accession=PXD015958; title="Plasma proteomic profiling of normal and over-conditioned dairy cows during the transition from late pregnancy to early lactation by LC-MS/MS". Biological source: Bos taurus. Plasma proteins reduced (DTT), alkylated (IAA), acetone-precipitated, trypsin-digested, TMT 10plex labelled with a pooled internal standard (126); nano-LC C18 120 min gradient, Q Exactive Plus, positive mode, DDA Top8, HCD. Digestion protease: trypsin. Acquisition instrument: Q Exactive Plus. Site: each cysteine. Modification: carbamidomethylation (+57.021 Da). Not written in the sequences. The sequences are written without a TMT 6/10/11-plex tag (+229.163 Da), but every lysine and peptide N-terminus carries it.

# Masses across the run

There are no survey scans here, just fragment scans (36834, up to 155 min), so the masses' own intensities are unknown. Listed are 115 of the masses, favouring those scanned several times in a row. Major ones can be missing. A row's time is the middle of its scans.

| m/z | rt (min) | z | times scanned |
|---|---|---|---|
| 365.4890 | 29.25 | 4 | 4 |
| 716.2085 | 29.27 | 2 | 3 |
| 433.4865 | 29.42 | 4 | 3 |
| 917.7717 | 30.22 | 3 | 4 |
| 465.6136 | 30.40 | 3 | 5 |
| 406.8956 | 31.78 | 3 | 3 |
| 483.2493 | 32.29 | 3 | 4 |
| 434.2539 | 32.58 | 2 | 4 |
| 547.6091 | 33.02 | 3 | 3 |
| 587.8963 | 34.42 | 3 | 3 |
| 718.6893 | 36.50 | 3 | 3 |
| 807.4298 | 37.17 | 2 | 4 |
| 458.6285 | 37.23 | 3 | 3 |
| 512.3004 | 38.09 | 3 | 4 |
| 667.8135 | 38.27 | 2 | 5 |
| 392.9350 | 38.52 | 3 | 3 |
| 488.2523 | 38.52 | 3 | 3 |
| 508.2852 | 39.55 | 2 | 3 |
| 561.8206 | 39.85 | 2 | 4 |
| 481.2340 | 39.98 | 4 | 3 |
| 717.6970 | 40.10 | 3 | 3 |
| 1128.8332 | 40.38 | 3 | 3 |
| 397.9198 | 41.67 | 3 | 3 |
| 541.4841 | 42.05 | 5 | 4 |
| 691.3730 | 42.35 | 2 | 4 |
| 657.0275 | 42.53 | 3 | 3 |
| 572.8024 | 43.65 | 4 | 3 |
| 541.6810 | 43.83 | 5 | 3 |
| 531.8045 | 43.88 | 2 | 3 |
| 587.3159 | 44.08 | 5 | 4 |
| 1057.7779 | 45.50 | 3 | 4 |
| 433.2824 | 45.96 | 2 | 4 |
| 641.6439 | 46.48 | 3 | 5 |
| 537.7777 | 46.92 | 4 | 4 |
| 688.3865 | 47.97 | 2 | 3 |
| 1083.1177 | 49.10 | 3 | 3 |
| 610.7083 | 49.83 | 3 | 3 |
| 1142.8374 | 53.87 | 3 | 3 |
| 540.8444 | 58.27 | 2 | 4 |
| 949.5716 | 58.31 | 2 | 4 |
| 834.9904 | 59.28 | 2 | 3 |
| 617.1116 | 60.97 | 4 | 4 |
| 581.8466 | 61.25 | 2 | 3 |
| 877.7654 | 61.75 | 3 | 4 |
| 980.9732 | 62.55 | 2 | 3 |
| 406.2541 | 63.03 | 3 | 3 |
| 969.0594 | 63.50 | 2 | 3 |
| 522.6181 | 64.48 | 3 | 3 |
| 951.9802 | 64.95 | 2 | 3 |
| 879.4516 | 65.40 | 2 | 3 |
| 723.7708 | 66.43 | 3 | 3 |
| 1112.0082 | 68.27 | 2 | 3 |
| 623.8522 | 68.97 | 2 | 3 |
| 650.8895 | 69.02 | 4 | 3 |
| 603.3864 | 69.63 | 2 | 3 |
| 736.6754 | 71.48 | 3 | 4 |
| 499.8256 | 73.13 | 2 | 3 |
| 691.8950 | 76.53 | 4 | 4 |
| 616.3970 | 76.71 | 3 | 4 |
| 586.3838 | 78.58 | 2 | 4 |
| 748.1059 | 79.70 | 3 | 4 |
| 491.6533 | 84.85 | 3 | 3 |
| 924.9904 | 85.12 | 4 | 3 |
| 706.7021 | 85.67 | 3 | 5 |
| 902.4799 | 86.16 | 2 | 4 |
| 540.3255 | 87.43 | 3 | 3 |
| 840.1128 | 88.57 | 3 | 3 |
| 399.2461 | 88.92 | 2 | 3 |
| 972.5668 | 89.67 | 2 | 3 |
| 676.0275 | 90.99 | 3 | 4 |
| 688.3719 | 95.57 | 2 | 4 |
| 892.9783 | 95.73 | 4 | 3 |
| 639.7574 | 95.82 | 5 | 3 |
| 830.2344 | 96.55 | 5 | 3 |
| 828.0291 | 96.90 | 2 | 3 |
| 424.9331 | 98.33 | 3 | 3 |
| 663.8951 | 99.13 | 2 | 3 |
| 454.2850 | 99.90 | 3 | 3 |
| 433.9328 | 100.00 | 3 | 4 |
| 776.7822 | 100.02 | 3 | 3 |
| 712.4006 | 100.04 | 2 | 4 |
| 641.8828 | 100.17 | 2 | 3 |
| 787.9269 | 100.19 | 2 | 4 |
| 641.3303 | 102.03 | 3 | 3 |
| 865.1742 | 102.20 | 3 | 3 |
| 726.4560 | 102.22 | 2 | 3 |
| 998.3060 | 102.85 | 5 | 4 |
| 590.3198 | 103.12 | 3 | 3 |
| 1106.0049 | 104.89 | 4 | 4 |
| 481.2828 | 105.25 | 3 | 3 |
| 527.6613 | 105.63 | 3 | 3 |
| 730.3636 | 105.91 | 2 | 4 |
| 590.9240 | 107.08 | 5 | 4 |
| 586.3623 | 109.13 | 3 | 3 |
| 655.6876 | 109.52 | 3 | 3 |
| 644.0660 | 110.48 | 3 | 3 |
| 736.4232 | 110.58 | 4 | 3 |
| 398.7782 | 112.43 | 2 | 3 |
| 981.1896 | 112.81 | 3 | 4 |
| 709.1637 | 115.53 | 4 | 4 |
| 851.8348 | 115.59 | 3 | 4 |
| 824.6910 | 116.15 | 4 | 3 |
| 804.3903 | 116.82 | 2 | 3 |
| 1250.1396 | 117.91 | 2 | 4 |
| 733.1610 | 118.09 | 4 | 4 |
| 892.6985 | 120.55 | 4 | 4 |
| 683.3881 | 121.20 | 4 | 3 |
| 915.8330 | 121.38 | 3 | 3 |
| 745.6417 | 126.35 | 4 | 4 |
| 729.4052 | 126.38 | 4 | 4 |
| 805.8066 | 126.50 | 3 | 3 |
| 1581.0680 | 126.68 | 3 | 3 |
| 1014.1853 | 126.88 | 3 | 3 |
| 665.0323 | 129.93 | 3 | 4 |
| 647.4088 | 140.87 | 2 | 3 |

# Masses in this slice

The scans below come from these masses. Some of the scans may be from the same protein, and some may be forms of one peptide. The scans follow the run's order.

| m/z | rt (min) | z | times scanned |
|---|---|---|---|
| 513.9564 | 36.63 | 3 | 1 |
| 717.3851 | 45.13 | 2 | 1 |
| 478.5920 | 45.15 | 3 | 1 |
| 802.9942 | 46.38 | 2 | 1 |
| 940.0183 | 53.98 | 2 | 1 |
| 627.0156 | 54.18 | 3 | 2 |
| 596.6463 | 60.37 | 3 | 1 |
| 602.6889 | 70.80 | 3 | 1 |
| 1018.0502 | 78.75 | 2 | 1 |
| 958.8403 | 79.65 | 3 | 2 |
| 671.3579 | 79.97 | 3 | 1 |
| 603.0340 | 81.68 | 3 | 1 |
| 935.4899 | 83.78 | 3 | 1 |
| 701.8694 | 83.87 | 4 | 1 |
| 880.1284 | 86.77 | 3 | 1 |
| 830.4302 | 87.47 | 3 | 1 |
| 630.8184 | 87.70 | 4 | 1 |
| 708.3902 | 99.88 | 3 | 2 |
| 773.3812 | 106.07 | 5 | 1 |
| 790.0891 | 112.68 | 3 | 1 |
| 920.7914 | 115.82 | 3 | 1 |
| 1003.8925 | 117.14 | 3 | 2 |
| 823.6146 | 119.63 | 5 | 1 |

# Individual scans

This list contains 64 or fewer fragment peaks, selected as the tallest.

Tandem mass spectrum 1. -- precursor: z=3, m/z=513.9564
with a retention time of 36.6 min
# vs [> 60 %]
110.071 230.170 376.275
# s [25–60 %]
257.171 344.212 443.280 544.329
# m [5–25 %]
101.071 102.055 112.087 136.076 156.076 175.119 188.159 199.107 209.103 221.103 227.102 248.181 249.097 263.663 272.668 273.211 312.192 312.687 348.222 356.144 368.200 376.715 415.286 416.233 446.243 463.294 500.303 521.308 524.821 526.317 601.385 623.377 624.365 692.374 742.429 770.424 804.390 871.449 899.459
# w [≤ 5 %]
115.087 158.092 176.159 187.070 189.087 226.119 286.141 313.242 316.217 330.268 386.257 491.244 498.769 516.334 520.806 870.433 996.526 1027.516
Sequence: NVTPEEQHK 0.99
From: Serpin A3-6 (SERPINA3-6, A2I7N2) (or a close relative)
Ions assigned:
imm(Q)	101.071
imm(E)	102.055
imm(H)	110.071
internal-TP	199.107
internal-PE	227.102
cleaved tag	230.170
y2²⁺	257.171
y3-NH3²⁺	312.687
a1	316.217
b1	344.212
internal-PEE	356.144
y1	376.275
y4-H2O²⁺	376.715
a2	415.286
b2	443.280
y6²⁺	498.769
a3	516.334
b3-H2O	526.317
b3	544.329
y3-H2O	623.377
a5	742.429
b5	770.424
b6	899.459
y6	996.526
b7	1027.516

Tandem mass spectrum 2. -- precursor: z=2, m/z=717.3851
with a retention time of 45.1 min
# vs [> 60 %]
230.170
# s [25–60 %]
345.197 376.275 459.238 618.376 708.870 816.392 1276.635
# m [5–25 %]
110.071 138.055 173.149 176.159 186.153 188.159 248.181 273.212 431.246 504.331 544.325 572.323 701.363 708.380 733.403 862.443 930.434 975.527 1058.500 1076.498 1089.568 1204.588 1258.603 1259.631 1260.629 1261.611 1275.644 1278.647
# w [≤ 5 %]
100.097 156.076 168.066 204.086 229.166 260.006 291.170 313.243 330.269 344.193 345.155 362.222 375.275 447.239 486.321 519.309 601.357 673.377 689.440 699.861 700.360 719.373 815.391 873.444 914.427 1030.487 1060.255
Sequence: DNLEDNQK 0.99
From: Complement C5 (C5, F1MY85)
Ions assigned:
cleaved tag	230.170
b1	345.197
y1	376.275
a2	431.246
b2	459.238
y2-H2O	486.321
y2	504.331
a3	544.325
b3	572.323
y3	618.376
b4	701.363
parent-H2O²⁺	708.380
parent-NH3²⁺	708.870
y4	733.403
b5	816.392
y5	862.443
b6	930.434
y6	975.527
b7	1058.500
y7	1089.568

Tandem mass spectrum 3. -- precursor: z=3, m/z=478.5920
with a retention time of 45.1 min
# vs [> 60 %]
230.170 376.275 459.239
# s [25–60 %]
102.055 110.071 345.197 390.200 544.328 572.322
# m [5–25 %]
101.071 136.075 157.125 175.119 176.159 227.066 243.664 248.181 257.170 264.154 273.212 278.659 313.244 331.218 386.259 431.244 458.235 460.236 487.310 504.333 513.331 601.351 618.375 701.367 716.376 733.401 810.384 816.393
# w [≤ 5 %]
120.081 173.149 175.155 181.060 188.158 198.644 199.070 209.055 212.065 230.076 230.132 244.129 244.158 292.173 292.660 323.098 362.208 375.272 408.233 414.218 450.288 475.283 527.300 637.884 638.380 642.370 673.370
Same neutral mass as scan 2, at another charge and at about the same time. Shared peaks include scan 2's b2, b3, b4, b5, y1, y2, y3 and y4.
Sequence: DNLEDNQK 0.99
From: Complement C5 (C5, F1MY85)
Ions assigned:
imm(Q)	101.071
imm(E)	102.055
internal-DN	230.076
cleaved tag	230.170
y2-NH3²⁺	244.158
b1	345.197
y1	376.275
a2	431.244
b2	459.239
y2-NH3	487.310
y2	504.333
a3	544.328
b3	572.322
y3-NH3	601.351
y3	618.375
a4	673.370
b4	701.367
y4-NH3	716.376
y4	733.401
b5	816.393

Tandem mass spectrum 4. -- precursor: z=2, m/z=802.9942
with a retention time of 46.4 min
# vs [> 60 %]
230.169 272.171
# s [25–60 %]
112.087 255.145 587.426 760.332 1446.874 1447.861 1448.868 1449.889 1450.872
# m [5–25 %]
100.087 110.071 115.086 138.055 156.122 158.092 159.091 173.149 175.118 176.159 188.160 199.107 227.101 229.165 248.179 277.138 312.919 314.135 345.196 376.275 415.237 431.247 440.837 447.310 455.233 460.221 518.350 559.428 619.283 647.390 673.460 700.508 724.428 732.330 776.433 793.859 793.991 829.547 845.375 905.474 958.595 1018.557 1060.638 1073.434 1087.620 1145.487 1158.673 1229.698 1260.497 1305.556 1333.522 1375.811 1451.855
Sequence: KIEEEAAK 0.99
From: Complement C5 (C5, F1MY85)
Ions assigned:
cleaved tag	230.169
y1	376.275
y2	447.310
y3	518.350
a1	559.428
b1	587.426
y4	647.390
b2	700.508
y5	776.433
parent-H2O²⁺	793.991
b3	829.547
y6	905.474
b4	958.595
y7	1018.557
b6	1158.673
b7	1229.698
Likely interfering peptide: DDGGGEPESMEPR [z=2] - y1 175.118, y2 272.171, b2 460.221, y5 619.283, b6 760.332, y7 845.375, y11 1145.487

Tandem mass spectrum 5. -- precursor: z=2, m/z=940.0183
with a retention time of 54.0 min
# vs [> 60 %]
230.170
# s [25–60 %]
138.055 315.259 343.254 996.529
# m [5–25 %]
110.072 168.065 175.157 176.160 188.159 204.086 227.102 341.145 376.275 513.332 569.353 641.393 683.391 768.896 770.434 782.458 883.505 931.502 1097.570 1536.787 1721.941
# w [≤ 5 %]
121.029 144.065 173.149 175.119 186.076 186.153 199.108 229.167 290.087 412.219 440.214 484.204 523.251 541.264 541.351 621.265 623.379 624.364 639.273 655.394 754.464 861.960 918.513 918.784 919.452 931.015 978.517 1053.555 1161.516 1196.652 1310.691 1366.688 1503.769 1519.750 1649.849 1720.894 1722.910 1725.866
Relative to scan 1, the neutral mass is about 339.17 Da heavier. The peaks in common include that scan's y1 and y6. Shifted by that mass: scan 1's b1 to 683.391 (b4 here), b2 to 782.458 (b5 here), b3 to 883.505 (b6 here), b7 to 1366.688 (b10 here).
Sequence: LPENVTPEEQHK 0.99
From: Serpin A3-6 (SERPINA3-6, A2I7N2) (or a close relative)
Ions assigned:
imm(H)	110.072
internal-TP	199.108
internal-PE	227.102
cleaved tag	230.170
a1	315.259
internal-PEN	341.145
b1	343.254
y1	376.275
internal-NVTP	412.219
internal-PENV	440.214
internal-PEEQ	484.204
y2	513.332
internal-PENVT	541.264
a3	541.351
b3	569.353
internal-PEEQH	621.265
y3-H2O	623.379
y3-NH3	624.364
y3	641.393
a4	655.394
b4	683.391
a5	754.464
y11²⁺	768.896
y4	770.434
b5	782.458
b6	883.505
parent-H2O²⁺	931.015
parent-NH3²⁺	931.502
y6-H2O	978.517
y6	996.529
y7	1097.570
y8	1196.652
y9	1310.691
b10	1366.688
b11	1503.769
y11-NH3	1519.750
y11	1536.787

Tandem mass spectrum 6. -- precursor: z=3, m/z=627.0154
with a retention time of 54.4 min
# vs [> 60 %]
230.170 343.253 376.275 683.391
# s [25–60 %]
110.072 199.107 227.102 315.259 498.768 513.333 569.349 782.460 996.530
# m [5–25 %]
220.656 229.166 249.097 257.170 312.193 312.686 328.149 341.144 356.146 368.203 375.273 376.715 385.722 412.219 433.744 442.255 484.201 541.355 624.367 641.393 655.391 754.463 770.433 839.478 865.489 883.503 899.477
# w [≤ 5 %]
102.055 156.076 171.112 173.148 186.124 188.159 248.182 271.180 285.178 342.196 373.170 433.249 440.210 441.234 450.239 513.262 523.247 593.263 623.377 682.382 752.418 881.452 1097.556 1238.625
The same neutral mass as scan 5, in a different charge state and at about the same time. Recurring here: scan 5's b4, b5, b6, y1, y2, y3, y4 and y6.
Sequence: LPENVTPEEQHK 0.99
From: Serpin A3-6 (SERPINA3-6, A2I7N2) (or a close relative)
Ions assigned:
imm(E)	102.055
imm(H)	110.072
internal-TP-CO	171.112
internal-TP	199.107
internal-PE	227.102
cleaved tag	230.170
y2²⁺	257.170
y3-NH3²⁺	312.686
a1	315.259
internal-TPE	328.149
internal-PEN	341.144
b1	343.253
internal-PEE	356.146
y1	376.275
y4-H2O²⁺	376.715
y4²⁺	385.722
internal-NVTP	412.219
internal-PENV	440.210
y5-H2O²⁺	441.234
y5²⁺	450.239
internal-PEEQ	484.201
y6²⁺	498.768
y2	513.333
a3	541.355
b3	569.349
y3-H2O	623.377
y3-NH3	624.367
y3	641.393
a4	655.391
b4	683.391
y4-H2O	752.418
a5	754.463
y4	770.433
b5	782.460
b6-H2O	865.489
b6	883.503
y5	899.477
y6	996.530

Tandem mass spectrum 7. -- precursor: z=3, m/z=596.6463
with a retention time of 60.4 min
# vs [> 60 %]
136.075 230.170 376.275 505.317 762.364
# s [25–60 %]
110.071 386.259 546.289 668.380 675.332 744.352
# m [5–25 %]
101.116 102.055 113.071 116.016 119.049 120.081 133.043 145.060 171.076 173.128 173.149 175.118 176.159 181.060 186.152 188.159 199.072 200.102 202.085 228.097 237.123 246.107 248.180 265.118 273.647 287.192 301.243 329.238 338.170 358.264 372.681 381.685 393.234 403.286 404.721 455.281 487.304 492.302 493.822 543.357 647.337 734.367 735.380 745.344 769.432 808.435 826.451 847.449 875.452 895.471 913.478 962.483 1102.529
Sequence: GVCESISGTYEK 0.99
From: Protein AMBP (AMBP, P00978)
Ions assigned:
imm(E)	102.055
imm(C(cam))	133.043
imm(Y)	136.075
internal-SG	145.060
internal-SGT-H2O	228.097
cleaved tag	230.170
internal-TY-CO	237.123
internal-SGT	246.107
internal-TY	265.118
b1	287.192
a2	358.264
y1	376.275
b2	386.259
y5-H2O²⁺	404.721
y2-H2O	487.304
y2	505.317
b3	546.289
a4	647.337
y3	668.380
b4	675.332
a5	734.367
b5-H2O	744.352
b5	762.364
y4	769.432
y5-H2O	808.435
y5	826.451
a6	847.449
b6	875.452
y6-H2O	895.471
y6	913.478
b7	962.483
b9-H2O	1102.529

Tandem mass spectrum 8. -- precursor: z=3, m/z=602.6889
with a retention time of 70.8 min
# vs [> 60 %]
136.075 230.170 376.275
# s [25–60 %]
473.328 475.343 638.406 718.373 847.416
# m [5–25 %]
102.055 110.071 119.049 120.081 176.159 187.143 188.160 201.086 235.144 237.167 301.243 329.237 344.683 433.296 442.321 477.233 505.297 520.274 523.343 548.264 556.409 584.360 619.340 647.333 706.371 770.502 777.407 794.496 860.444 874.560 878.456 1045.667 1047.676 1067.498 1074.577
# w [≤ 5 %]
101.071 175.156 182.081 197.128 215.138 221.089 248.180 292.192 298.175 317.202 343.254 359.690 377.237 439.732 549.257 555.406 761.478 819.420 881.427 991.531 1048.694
Sequence: FQNSATLTIQPK 0.99
From: Complement C5 (C5, F1MY85)
Ions assigned:
imm(Q)	101.071
imm(F)	120.081
cleaved tag	230.170
y2²⁺	237.167
y1	376.275
b1	377.237
y2	473.328
b2	505.297
y3-NH3	584.360
b3	619.340
b4	706.371
b5	777.407
b6-H2O	860.444
b6	878.456
b7	991.531
b8-H2O	1074.577
Likely interfering peptide: SCAVAEYGVYVK [z=3] - y2 475.343, b2 477.233, y3 638.406, b4 647.333, b5 718.373, y5 794.496, b6 847.416, b8 1067.498

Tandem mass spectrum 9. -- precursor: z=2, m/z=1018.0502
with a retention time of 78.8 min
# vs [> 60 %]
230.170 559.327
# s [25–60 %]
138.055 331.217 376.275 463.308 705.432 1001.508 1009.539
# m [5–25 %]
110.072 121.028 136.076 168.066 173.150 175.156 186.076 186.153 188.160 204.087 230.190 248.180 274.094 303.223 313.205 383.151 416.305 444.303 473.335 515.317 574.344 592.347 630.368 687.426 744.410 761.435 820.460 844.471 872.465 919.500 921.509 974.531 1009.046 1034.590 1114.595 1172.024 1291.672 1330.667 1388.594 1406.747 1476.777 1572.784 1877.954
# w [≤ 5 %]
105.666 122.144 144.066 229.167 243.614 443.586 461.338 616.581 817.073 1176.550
Sequence: TLDANQEITDLESK 0.99
From: Complement C5 (C5, F1MY85)
Ions assigned:
cleaved tag	230.170
a1	303.223
b1	331.217
y1	376.275
a2	416.305
b2	444.303
y2	463.308
b3	559.327
y3-H2O	574.344
y3	592.347
b4	630.368
y4-H2O	687.426
y4	705.432
b5	744.410
y5	820.460
a6	844.471
b6	872.465
y6	921.509
b7	1001.508
parent-H2O²⁺	1009.046
parent-NH3²⁺	1009.539
y7	1034.590
b8	1114.595
b10	1330.667
y11	1476.777
b12	1572.784

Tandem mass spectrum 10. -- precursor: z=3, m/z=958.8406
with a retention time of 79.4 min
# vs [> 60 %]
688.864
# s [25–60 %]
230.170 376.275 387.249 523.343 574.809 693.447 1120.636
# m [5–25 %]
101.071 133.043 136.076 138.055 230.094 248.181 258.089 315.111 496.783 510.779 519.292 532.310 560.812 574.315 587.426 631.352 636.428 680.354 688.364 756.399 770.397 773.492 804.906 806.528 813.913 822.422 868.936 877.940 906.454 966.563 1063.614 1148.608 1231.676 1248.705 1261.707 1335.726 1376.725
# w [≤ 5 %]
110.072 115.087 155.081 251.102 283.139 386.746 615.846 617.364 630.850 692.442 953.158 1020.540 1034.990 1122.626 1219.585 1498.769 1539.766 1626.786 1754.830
Sequence: KADSCQLDYSQGPCLGLFK 0.99
From: Protein AMBP (AMBP, P00978)
Ions assigned:
imm(Q)	101.071
imm(C(cam))	133.043
imm(Y)	136.076
internal-GP	155.081
internal-PC-CO	230.094
cleaved tag	230.170
internal-YS	251.102
internal-PC	258.089
internal-QGP	283.139
internal-GPC	315.111
y1	376.275
b3²⁺	387.249
b5²⁺	510.779
y2	523.343
y7²⁺	532.310
b6²⁺	574.809
b1	587.426
b7²⁺	631.352
y3	636.428
b8-NH3²⁺	680.354
b8²⁺	688.864
y4	693.447
b9²⁺	770.397
b3	773.492
b10-H2O²⁺	804.906
y5	806.528
b10²⁺	813.913
b11-H2O²⁺	868.936
b11²⁺	877.940
b12²⁺	906.454
parent-NH3³⁺	953.158
y6	966.563
b14²⁺	1034.990
y7	1063.614
y8	1120.636
b6	1148.608
y9-NH3	1231.676
y9	1248.705
b7	1261.707
y10	1335.726
b8	1376.725

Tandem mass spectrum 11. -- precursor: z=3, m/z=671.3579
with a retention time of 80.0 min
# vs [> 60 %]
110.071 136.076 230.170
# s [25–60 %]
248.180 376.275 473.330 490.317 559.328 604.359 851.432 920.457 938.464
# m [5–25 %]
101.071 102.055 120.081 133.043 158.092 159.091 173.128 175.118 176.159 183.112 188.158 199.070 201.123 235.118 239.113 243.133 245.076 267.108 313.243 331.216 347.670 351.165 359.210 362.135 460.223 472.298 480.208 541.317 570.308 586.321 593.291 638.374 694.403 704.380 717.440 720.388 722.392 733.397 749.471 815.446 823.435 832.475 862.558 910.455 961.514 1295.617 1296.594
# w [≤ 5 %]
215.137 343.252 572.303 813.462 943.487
Sequence: ELSYESLEDLNNK 0.99
From: Complement C5 (C5, F1MY85)
Ions assigned:
imm(E)	102.055
imm(Y)	136.076
internal-LS-CO	173.128
internal-LS-H2O	183.112
internal-LS	201.123
internal-LE-CO	215.137
cleaved tag	230.170
internal-LE	243.133
internal-ED	245.076
a1	331.216
b1	359.210
y1	376.275
b2	472.298
y2	490.317
b3-H2O	541.317
b3	559.328
y3	604.359
b4-H2O	704.380
y4	717.440
b4	722.392
y5-NH3	815.446
a5	823.435
y5	832.475
b5	851.432
b6-H2O	920.457
b6	938.464
y6	961.514
b9	1295.617

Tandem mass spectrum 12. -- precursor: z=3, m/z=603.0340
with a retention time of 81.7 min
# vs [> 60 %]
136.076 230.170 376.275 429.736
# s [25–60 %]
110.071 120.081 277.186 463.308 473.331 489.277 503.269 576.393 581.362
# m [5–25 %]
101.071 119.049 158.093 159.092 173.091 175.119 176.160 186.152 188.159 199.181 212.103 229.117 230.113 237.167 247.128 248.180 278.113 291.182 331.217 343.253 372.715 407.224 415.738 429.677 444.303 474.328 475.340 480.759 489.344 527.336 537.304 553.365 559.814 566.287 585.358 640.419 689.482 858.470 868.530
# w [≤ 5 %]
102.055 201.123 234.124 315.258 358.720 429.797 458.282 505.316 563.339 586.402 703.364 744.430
Sequence: ITHYNFLILSK 0.99
From: Complement C5 (C5, F1MY85)
Ions assigned:
imm(H)	110.071
imm(F)	120.081
imm(Y)	136.076
internal-LS	201.123
cleaved tag	230.170
internal-YN	278.113
b3²⁺	291.182
a1	315.258
b1	343.253
b4²⁺	372.715
y1	376.275
b5²⁺	429.736
b2	444.303
y2	463.308
b6²⁺	503.269
a3	553.365
b7²⁺	559.814
y3	576.393
b3	581.362
y4	689.482
b4	744.430
b5	858.470

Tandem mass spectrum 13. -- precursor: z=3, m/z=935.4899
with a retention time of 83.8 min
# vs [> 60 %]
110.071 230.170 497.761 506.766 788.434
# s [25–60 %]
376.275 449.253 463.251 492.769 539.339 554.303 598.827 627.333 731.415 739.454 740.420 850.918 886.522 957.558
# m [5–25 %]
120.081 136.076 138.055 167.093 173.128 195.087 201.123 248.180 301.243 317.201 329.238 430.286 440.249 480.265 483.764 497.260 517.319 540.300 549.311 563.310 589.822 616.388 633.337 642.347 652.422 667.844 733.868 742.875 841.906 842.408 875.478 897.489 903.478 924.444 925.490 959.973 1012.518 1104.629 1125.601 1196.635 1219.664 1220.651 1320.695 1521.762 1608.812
Sequence: VTSVDGHSLASSNTDFAFSLYK 0.99
From: Serpin A3-6 (SERPINA3-6, A2I7N2)
Ions assigned:
imm(H)	110.071
imm(F)	120.081
imm(Y)	136.076
internal-GH-CO	167.093
internal-SL-CO	173.128
internal-GH	195.087
internal-SL	201.123
cleaved tag	230.170
a1	301.243
b1	329.238
y1	376.275
b2	430.286
b7²⁺	463.251
b8-H2O²⁺	497.761
b8²⁺	506.766
b3	517.319
y2	539.339
b9-H2O²⁺	554.303
b9²⁺	563.310
b10-H2O²⁺	589.822
b10²⁺	598.827
b4	616.388
b11-H2O²⁺	633.337
b11²⁺	642.347
y3	652.422
b5	731.415
b13-H2O²⁺	733.868
y4	739.454
b13²⁺	742.875
b6	788.434
b15-H2O²⁺	841.906
b15-NH3²⁺	842.408
b15²⁺	850.918
y5	886.522
b16²⁺	924.444
b7	925.490
y6	957.558
b17²⁺	959.973
b8	1012.518
y7	1104.629
b9	1125.601
b10	1196.635
y8	1219.664
y9	1320.695
y11	1521.762
y12	1608.812

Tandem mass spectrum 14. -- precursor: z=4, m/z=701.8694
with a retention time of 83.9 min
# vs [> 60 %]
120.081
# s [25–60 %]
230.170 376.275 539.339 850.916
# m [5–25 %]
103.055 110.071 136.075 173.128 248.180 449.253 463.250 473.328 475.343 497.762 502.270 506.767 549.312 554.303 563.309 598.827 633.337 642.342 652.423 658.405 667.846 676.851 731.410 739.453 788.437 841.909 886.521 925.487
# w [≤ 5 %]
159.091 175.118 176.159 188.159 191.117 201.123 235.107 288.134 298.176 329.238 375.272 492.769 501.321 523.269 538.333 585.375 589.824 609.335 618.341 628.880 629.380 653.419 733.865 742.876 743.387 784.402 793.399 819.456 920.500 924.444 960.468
Same neutral mass as scan 13, at another charge and at about the same time. Recurring here: scan 13's b13²⁺, b15²⁺, b16²⁺, y1, y2, y3, y4 and y5.
Sequence: VTSVDGHSLASSNTDFAFSLYK 0.99
From: Serpin A3-6 (SERPINA3-6, A2I7N2)
Ions assigned:
imm(H)	110.071
imm(F)	120.081
imm(Y)	136.075
internal-SL-CO	173.128
internal-SL	201.123
cleaved tag	230.170
internal-FS	235.107
b1	329.238
y1	376.275
b7²⁺	463.250
b8-H2O²⁺	497.762
b8²⁺	506.767
y2	539.339
b9-H2O²⁺	554.303
b9²⁺	563.309
b10-H2O²⁺	589.824
b10²⁺	598.827
b11-H2O²⁺	633.337
b11²⁺	642.342
y3	652.423
b12-H2O²⁺	676.851
b5	731.410
y4	739.453
b13²⁺	742.876
b14-H2O²⁺	784.402
b6	788.437
b14²⁺	793.399
b15-H2O²⁺	841.909
b15²⁺	850.916
y5	886.521
b16²⁺	924.444
b7	925.487

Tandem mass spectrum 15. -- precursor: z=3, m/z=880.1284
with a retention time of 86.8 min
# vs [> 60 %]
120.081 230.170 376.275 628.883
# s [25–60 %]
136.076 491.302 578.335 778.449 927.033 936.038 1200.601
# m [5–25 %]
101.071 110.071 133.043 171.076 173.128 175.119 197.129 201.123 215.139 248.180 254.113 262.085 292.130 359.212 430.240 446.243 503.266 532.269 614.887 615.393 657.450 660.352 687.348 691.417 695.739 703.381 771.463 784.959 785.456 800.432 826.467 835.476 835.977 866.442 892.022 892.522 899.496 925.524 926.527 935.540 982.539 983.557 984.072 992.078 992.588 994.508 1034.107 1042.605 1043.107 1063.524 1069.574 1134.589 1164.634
Sequence: LSDSAYQSINIP(ox)VTQDMVPSAR via the M+1 peak 0.25; LSDSAYQSINIPVTQDM(ox)VPSAR via the M+1 peak 0.15
From: Complement C5 (C5, F1MY85), if the peptide is right
Ions assigned, taking the likeliest candidate:
imm(Q)	101.071
imm(Y)	136.076
y1	175.119
cleaved tag	230.170
y4	430.240
y6	660.352
b5	703.381
b6	866.442
b7	994.508
b8-H2O	1063.524

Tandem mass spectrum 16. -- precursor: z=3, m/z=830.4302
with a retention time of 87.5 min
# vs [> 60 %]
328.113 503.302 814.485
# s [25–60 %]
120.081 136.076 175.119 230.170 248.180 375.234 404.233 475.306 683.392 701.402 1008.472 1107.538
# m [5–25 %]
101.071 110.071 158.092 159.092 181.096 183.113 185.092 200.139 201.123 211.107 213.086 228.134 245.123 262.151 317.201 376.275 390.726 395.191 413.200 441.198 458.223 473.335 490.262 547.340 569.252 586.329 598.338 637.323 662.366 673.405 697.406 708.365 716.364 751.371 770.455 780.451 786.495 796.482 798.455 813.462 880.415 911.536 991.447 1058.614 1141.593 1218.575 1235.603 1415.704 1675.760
Sequence: SSVPTLPDDIQVQENFDLSR 0.99
From: Protein AMBP (AMBP, P00978)
Ions assigned:
imm(Q)	101.071
imm(F)	120.081
y1-NH3	158.092
y1	175.119
internal-LS-H2O	183.113
internal-PD-CO	185.092
internal-QV-CO	200.139
internal-LS	201.123
internal-PD	213.086
internal-QV	228.134
cleaved tag	230.170
y2-NH3	245.123
y2	262.151
b1	317.201
internal-PDD	328.113
y3	375.234
b2	404.233
internal-LPDD	441.198
a3	475.306
y4	490.262
b3	503.302
internal-PDDIQ	569.252
y5	637.323
a5	673.405
b5-H2O	683.392
b5	701.402
y6	751.371
a6	786.495
b6-H2O	796.482
b6	814.485
y7	880.415
b7	911.536
y8-NH3	991.447
y8	1008.472
y9	1107.538
b9	1141.593
y10-NH3	1218.575
y10	1235.603

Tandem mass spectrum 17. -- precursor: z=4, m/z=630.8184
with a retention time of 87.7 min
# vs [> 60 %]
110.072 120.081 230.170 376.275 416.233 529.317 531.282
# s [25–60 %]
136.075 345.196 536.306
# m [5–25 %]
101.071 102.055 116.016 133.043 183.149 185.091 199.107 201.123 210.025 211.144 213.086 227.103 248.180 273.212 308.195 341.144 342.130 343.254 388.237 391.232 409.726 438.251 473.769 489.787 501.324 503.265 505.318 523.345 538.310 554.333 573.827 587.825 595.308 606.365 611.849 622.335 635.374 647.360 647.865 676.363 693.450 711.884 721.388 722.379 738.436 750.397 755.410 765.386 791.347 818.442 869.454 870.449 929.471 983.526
Sequence: ADSCQLDYSQGPCLGLFK via the M+3 peak 0.55; ADSCQLDYSQ(deam)GPCLGLFK via the M+2 peak 0.10
From: Protein AMBP (AMBP, P00978), if the peptide is right
Ions assigned, taking the likeliest candidate:
imm(Q)	101.071
imm(F)	120.081
imm(C(cam))	133.043
imm(Y)	136.075
cleaved tag	230.170
a1	273.212
y1	376.275
a2	388.237
b2	416.233
b3	503.265
y2	523.345
y4	693.450
b5	791.347

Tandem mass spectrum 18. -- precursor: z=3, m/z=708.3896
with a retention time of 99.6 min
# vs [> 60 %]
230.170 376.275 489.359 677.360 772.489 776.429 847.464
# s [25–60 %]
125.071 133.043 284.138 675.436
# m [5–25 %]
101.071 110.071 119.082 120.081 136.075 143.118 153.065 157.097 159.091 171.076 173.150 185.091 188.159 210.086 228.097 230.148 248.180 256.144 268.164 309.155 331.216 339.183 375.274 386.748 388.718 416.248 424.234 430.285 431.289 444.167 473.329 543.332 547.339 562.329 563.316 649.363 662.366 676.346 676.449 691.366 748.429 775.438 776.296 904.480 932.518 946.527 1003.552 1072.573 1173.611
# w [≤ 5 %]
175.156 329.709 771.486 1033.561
Sequence: WFNVAVGSTCPWLK 0.99
From: Protein AMBP (AMBP, P00978)
Ions assigned:
imm(F)	120.081
imm(C(cam))	133.043
internal-VG	157.097
imm(W)	159.091
cleaved tag	230.170
internal-PW-CO	256.144
internal-PW	284.138
y3-NH3²⁺	329.709
y1	376.275
y4²⁺	386.748
b1	416.248
internal-CPW	444.167
y2	489.359
b2	563.316
a3	649.363
y3	675.436
b3	677.360
a4	748.429
y4	772.489
b4	776.429
b5	847.464
y5	932.518
b6	946.527
b7	1003.552
y6	1033.561
b8-H2O	1072.573
b9-H2O	1173.611

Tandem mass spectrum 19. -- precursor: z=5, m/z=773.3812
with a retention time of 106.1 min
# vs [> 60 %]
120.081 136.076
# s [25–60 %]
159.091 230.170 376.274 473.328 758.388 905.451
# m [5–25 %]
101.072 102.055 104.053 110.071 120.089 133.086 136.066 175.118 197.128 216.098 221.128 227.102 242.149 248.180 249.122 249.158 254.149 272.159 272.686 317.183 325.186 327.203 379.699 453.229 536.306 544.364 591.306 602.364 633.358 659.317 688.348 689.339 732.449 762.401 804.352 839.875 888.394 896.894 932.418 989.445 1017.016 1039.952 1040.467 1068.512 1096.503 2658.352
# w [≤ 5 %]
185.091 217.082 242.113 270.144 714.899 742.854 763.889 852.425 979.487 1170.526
Sequence: DNAEVFYLAGLTFLTNANADDTRENDEPCK via the M+1 peak 0.99
From: Complement C5 (C5, F1MY85)
Ions assigned:
imm(E)	102.055
imm(F)	120.081
imm(Y)	136.076
internal-TN	216.098
internal-DT	217.082
internal-TF-CO	221.128
internal-EP	227.102
cleaved tag	230.170
internal-LAG	242.149
internal-TF	249.122
internal-GLT-H2O	254.149
internal-GLT	272.159
y3²⁺	317.183
y1	376.274
y2	536.306
y3	633.358
b4	659.317
y9²⁺	689.339
b5	758.388
y4	762.401
y11²⁺	804.352
y12²⁺	839.875
y13-NH3²⁺	888.394
y13²⁺	896.894
b6	905.451
y14²⁺	932.418
y15²⁺	989.445
y16²⁺	1039.952
b7	1068.512
y17²⁺	1096.503

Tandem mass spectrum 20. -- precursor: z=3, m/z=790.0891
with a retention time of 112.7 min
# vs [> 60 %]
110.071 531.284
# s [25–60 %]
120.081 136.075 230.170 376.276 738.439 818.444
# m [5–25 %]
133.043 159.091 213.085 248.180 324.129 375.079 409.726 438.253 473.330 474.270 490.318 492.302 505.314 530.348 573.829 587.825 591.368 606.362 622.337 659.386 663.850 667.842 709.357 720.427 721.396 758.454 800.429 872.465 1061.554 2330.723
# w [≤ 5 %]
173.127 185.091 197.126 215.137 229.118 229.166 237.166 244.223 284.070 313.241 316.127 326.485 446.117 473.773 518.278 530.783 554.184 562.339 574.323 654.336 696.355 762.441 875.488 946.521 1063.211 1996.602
Sequence: unassigned
Some peaks fit a peptide that may have been co-isolated: LFTFHADICTLPDTEK [z=3] - y1 376.276, y2 505.314, b3 591.368, y3 606.362, y4 721.396, b4 738.439, y5 818.444

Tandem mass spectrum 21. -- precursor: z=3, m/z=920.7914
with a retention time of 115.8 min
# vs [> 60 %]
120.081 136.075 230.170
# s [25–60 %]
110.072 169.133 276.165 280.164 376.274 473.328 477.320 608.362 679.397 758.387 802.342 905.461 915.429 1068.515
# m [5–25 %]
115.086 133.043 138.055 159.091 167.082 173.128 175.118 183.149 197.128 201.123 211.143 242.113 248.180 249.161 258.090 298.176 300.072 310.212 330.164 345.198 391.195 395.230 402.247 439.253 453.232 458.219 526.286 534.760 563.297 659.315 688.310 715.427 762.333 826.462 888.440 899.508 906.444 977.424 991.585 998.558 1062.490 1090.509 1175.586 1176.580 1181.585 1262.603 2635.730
Sequence: DNAEVFYLAGLTFLTNANADDTR 0.99
From: Complement C5 (C5, F1MY85)
Ions assigned:
imm(F)	120.081
imm(Y)	136.075
y1	175.118
cleaved tag	230.170
y2	276.165
b1	345.198
y3	391.195
b4	659.315
b5	758.387
y7	762.333
b6	905.461
y9	977.424
b7	1068.515
y10	1090.509

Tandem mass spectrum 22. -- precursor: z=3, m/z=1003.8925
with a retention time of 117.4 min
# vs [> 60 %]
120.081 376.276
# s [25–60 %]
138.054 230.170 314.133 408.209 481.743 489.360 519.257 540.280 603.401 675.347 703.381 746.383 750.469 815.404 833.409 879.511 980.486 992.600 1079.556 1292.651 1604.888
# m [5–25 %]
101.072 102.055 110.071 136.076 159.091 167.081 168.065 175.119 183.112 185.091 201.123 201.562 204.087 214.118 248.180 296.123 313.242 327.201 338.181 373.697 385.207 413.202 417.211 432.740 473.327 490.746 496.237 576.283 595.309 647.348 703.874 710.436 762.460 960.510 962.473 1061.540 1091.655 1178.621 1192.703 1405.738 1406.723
Sequence: SSDGVASFVVNLPSEVTVLEFNIK 0.99
From: Complement C5 (C5, F1MY85)
Ions assigned:
imm(E)	102.055
imm(F)	120.081
internal-PS-H2O	167.081
internal-VT-H2O	183.112
internal-PS	185.091
internal-VT	201.123
internal-VN	214.118
cleaved tag	230.170
internal-PSE-H2O	296.123
internal-PSE	314.133
internal-VNL	327.201
y1	376.276
internal-PSEV	413.202
y2	489.360
b3	519.257
b4	576.283
y3	603.401
b5	675.347
b6	746.383
y4	750.469
b7-H2O	815.404
b7	833.409
y5	879.511
b8-H2O	962.473
b8	980.486
y6	992.600
b9-H2O	1061.540
b9	1079.556
y7	1091.655
b10	1178.621
y8	1192.703
b11	1292.651
b12	1405.738
y12	1604.888

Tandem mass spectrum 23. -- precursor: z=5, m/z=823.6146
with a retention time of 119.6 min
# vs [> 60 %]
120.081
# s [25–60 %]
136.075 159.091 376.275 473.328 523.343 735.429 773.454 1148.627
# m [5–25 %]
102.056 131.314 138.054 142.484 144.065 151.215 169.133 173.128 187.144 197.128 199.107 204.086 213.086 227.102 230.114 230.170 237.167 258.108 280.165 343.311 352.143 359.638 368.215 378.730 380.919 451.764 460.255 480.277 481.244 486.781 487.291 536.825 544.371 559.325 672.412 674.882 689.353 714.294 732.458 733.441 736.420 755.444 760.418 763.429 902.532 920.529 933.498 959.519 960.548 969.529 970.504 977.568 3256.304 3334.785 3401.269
Sequence: ETVLTFIDPEGSEVDM(ox)VEENDYTGIISFPDFK via the M+3 peak 0.65; ETVLTFIDP(ox)EGSEVDMVEENDYTGIISFPDFK via the M+3 peak 0.15
From: Complement C5 (C5, F1MY85)
Ions assigned, taking the likeliest candidate:
imm(E)	102.056
imm(F)	120.081
imm(Y)	136.075
internal-PE-CO	199.107
internal-DP	213.086
internal-PE	227.102
cleaved tag	230.170
y4²⁺	368.215
y1	376.275
b2	460.255
y2	523.343
b3	559.325
b4	672.412
y4	735.429
b5-H2O	755.444
b5	773.454
b6-H2O	902.532
b6	920.529
y6	969.529
b8	1148.627

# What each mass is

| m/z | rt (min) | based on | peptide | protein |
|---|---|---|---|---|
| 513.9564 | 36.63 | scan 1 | NVTPEEQHK | SERPINA3-6 (or a close relative) |
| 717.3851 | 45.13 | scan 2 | DNLEDNQK | Complement C5 (F1MY85) |
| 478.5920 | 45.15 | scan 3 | DNLEDNQK | Complement C5 (F1MY85) |
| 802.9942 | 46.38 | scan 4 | KIEEEAAK | Complement C5 (F1MY85) |
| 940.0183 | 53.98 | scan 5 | LPENVTPEEQHK | SERPINA3-6 (or a close relative) |
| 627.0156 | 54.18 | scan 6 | LPENVTPEEQHK | SERPINA3-6 (or a close relative) |
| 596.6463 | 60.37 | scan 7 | GVCESISGTYEK | AMBP |
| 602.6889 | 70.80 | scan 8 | FQNSATLTIQPK | Complement C5 (F1MY85) |
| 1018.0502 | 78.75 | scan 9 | TLDANQEITDLESK | Complement C5 (F1MY85) |
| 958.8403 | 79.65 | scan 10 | KADSCQLDYSQGPCLGLFK | AMBP |
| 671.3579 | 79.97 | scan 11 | ELSYESLEDLNNK | Complement C5 (F1MY85) |
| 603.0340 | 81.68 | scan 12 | ITHYNFLILSK | Complement C5 (F1MY85) |
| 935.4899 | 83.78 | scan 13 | VTSVDGHSLASSNTDFAFSLYK | SERPINA3-6 |
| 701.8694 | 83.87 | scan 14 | VTSVDGHSLASSNTDFAFSLYK | SERPINA3-6 |
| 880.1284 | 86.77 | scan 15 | LSDSAYQSINIP(ox)VTQDMVPSAR via the M+1 peak (only a guess) | Complement C5 (F1MY85), if the peptide is right |
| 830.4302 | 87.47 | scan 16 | SSVPTLPDDIQVQENFDLSR | AMBP |
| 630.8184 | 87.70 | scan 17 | ADSCQLDYSQGPCLGLFK via the M+3 peak (uncertain) | AMBP, if the peptide is right |
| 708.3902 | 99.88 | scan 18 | WFNVAVGSTCPWLK | AMBP |
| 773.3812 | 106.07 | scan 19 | DNAEVFYLAGLTFLTNANADDTRENDEPCK via the M+1 peak | Complement C5 (F1MY85) |
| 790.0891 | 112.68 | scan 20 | unknown | - |
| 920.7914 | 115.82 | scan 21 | DNAEVFYLAGLTFLTNANADDTR | Complement C5 (F1MY85) |
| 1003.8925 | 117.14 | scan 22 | SSDGVASFVVNLPSEVTVLEFNIK | Complement C5 (F1MY85) |
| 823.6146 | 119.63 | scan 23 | ETVLTFIDPEGSEVDM(ox)VEENDYTGIISFPDFK via the M+3 peak (site uncertain) | Complement C5 (F1MY85) |

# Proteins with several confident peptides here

- Scans 1, 5, 6, 13 and 14: 3 peptides of Serpin A3-6 (SERPINA3-6, A2I7N2). These scans cover residues 26-59 of its 414 residues. 2 of the peptides could also come from a close relative.
- Scans 2, 3, 4, 8, 9, 11, 12, 19, 21, 22 and 23: 10 peptides of Complement C5 (C5, F1MY85). These scans cover residues 79-90, 158-189, 273-280, 309-321, 394-407, 413-436, 496-506, 641-670 and 682-689 of its 1677 residues. Scan 15 may belong here too.
- Scans 7, 10, 16 and 18: 4 peptides of Protein AMBP (AMBP, P00978). These scans cover residues 20-39, 44-57, 89-100 and 227-245 of its 352 residues. Scan 17 may belong here too.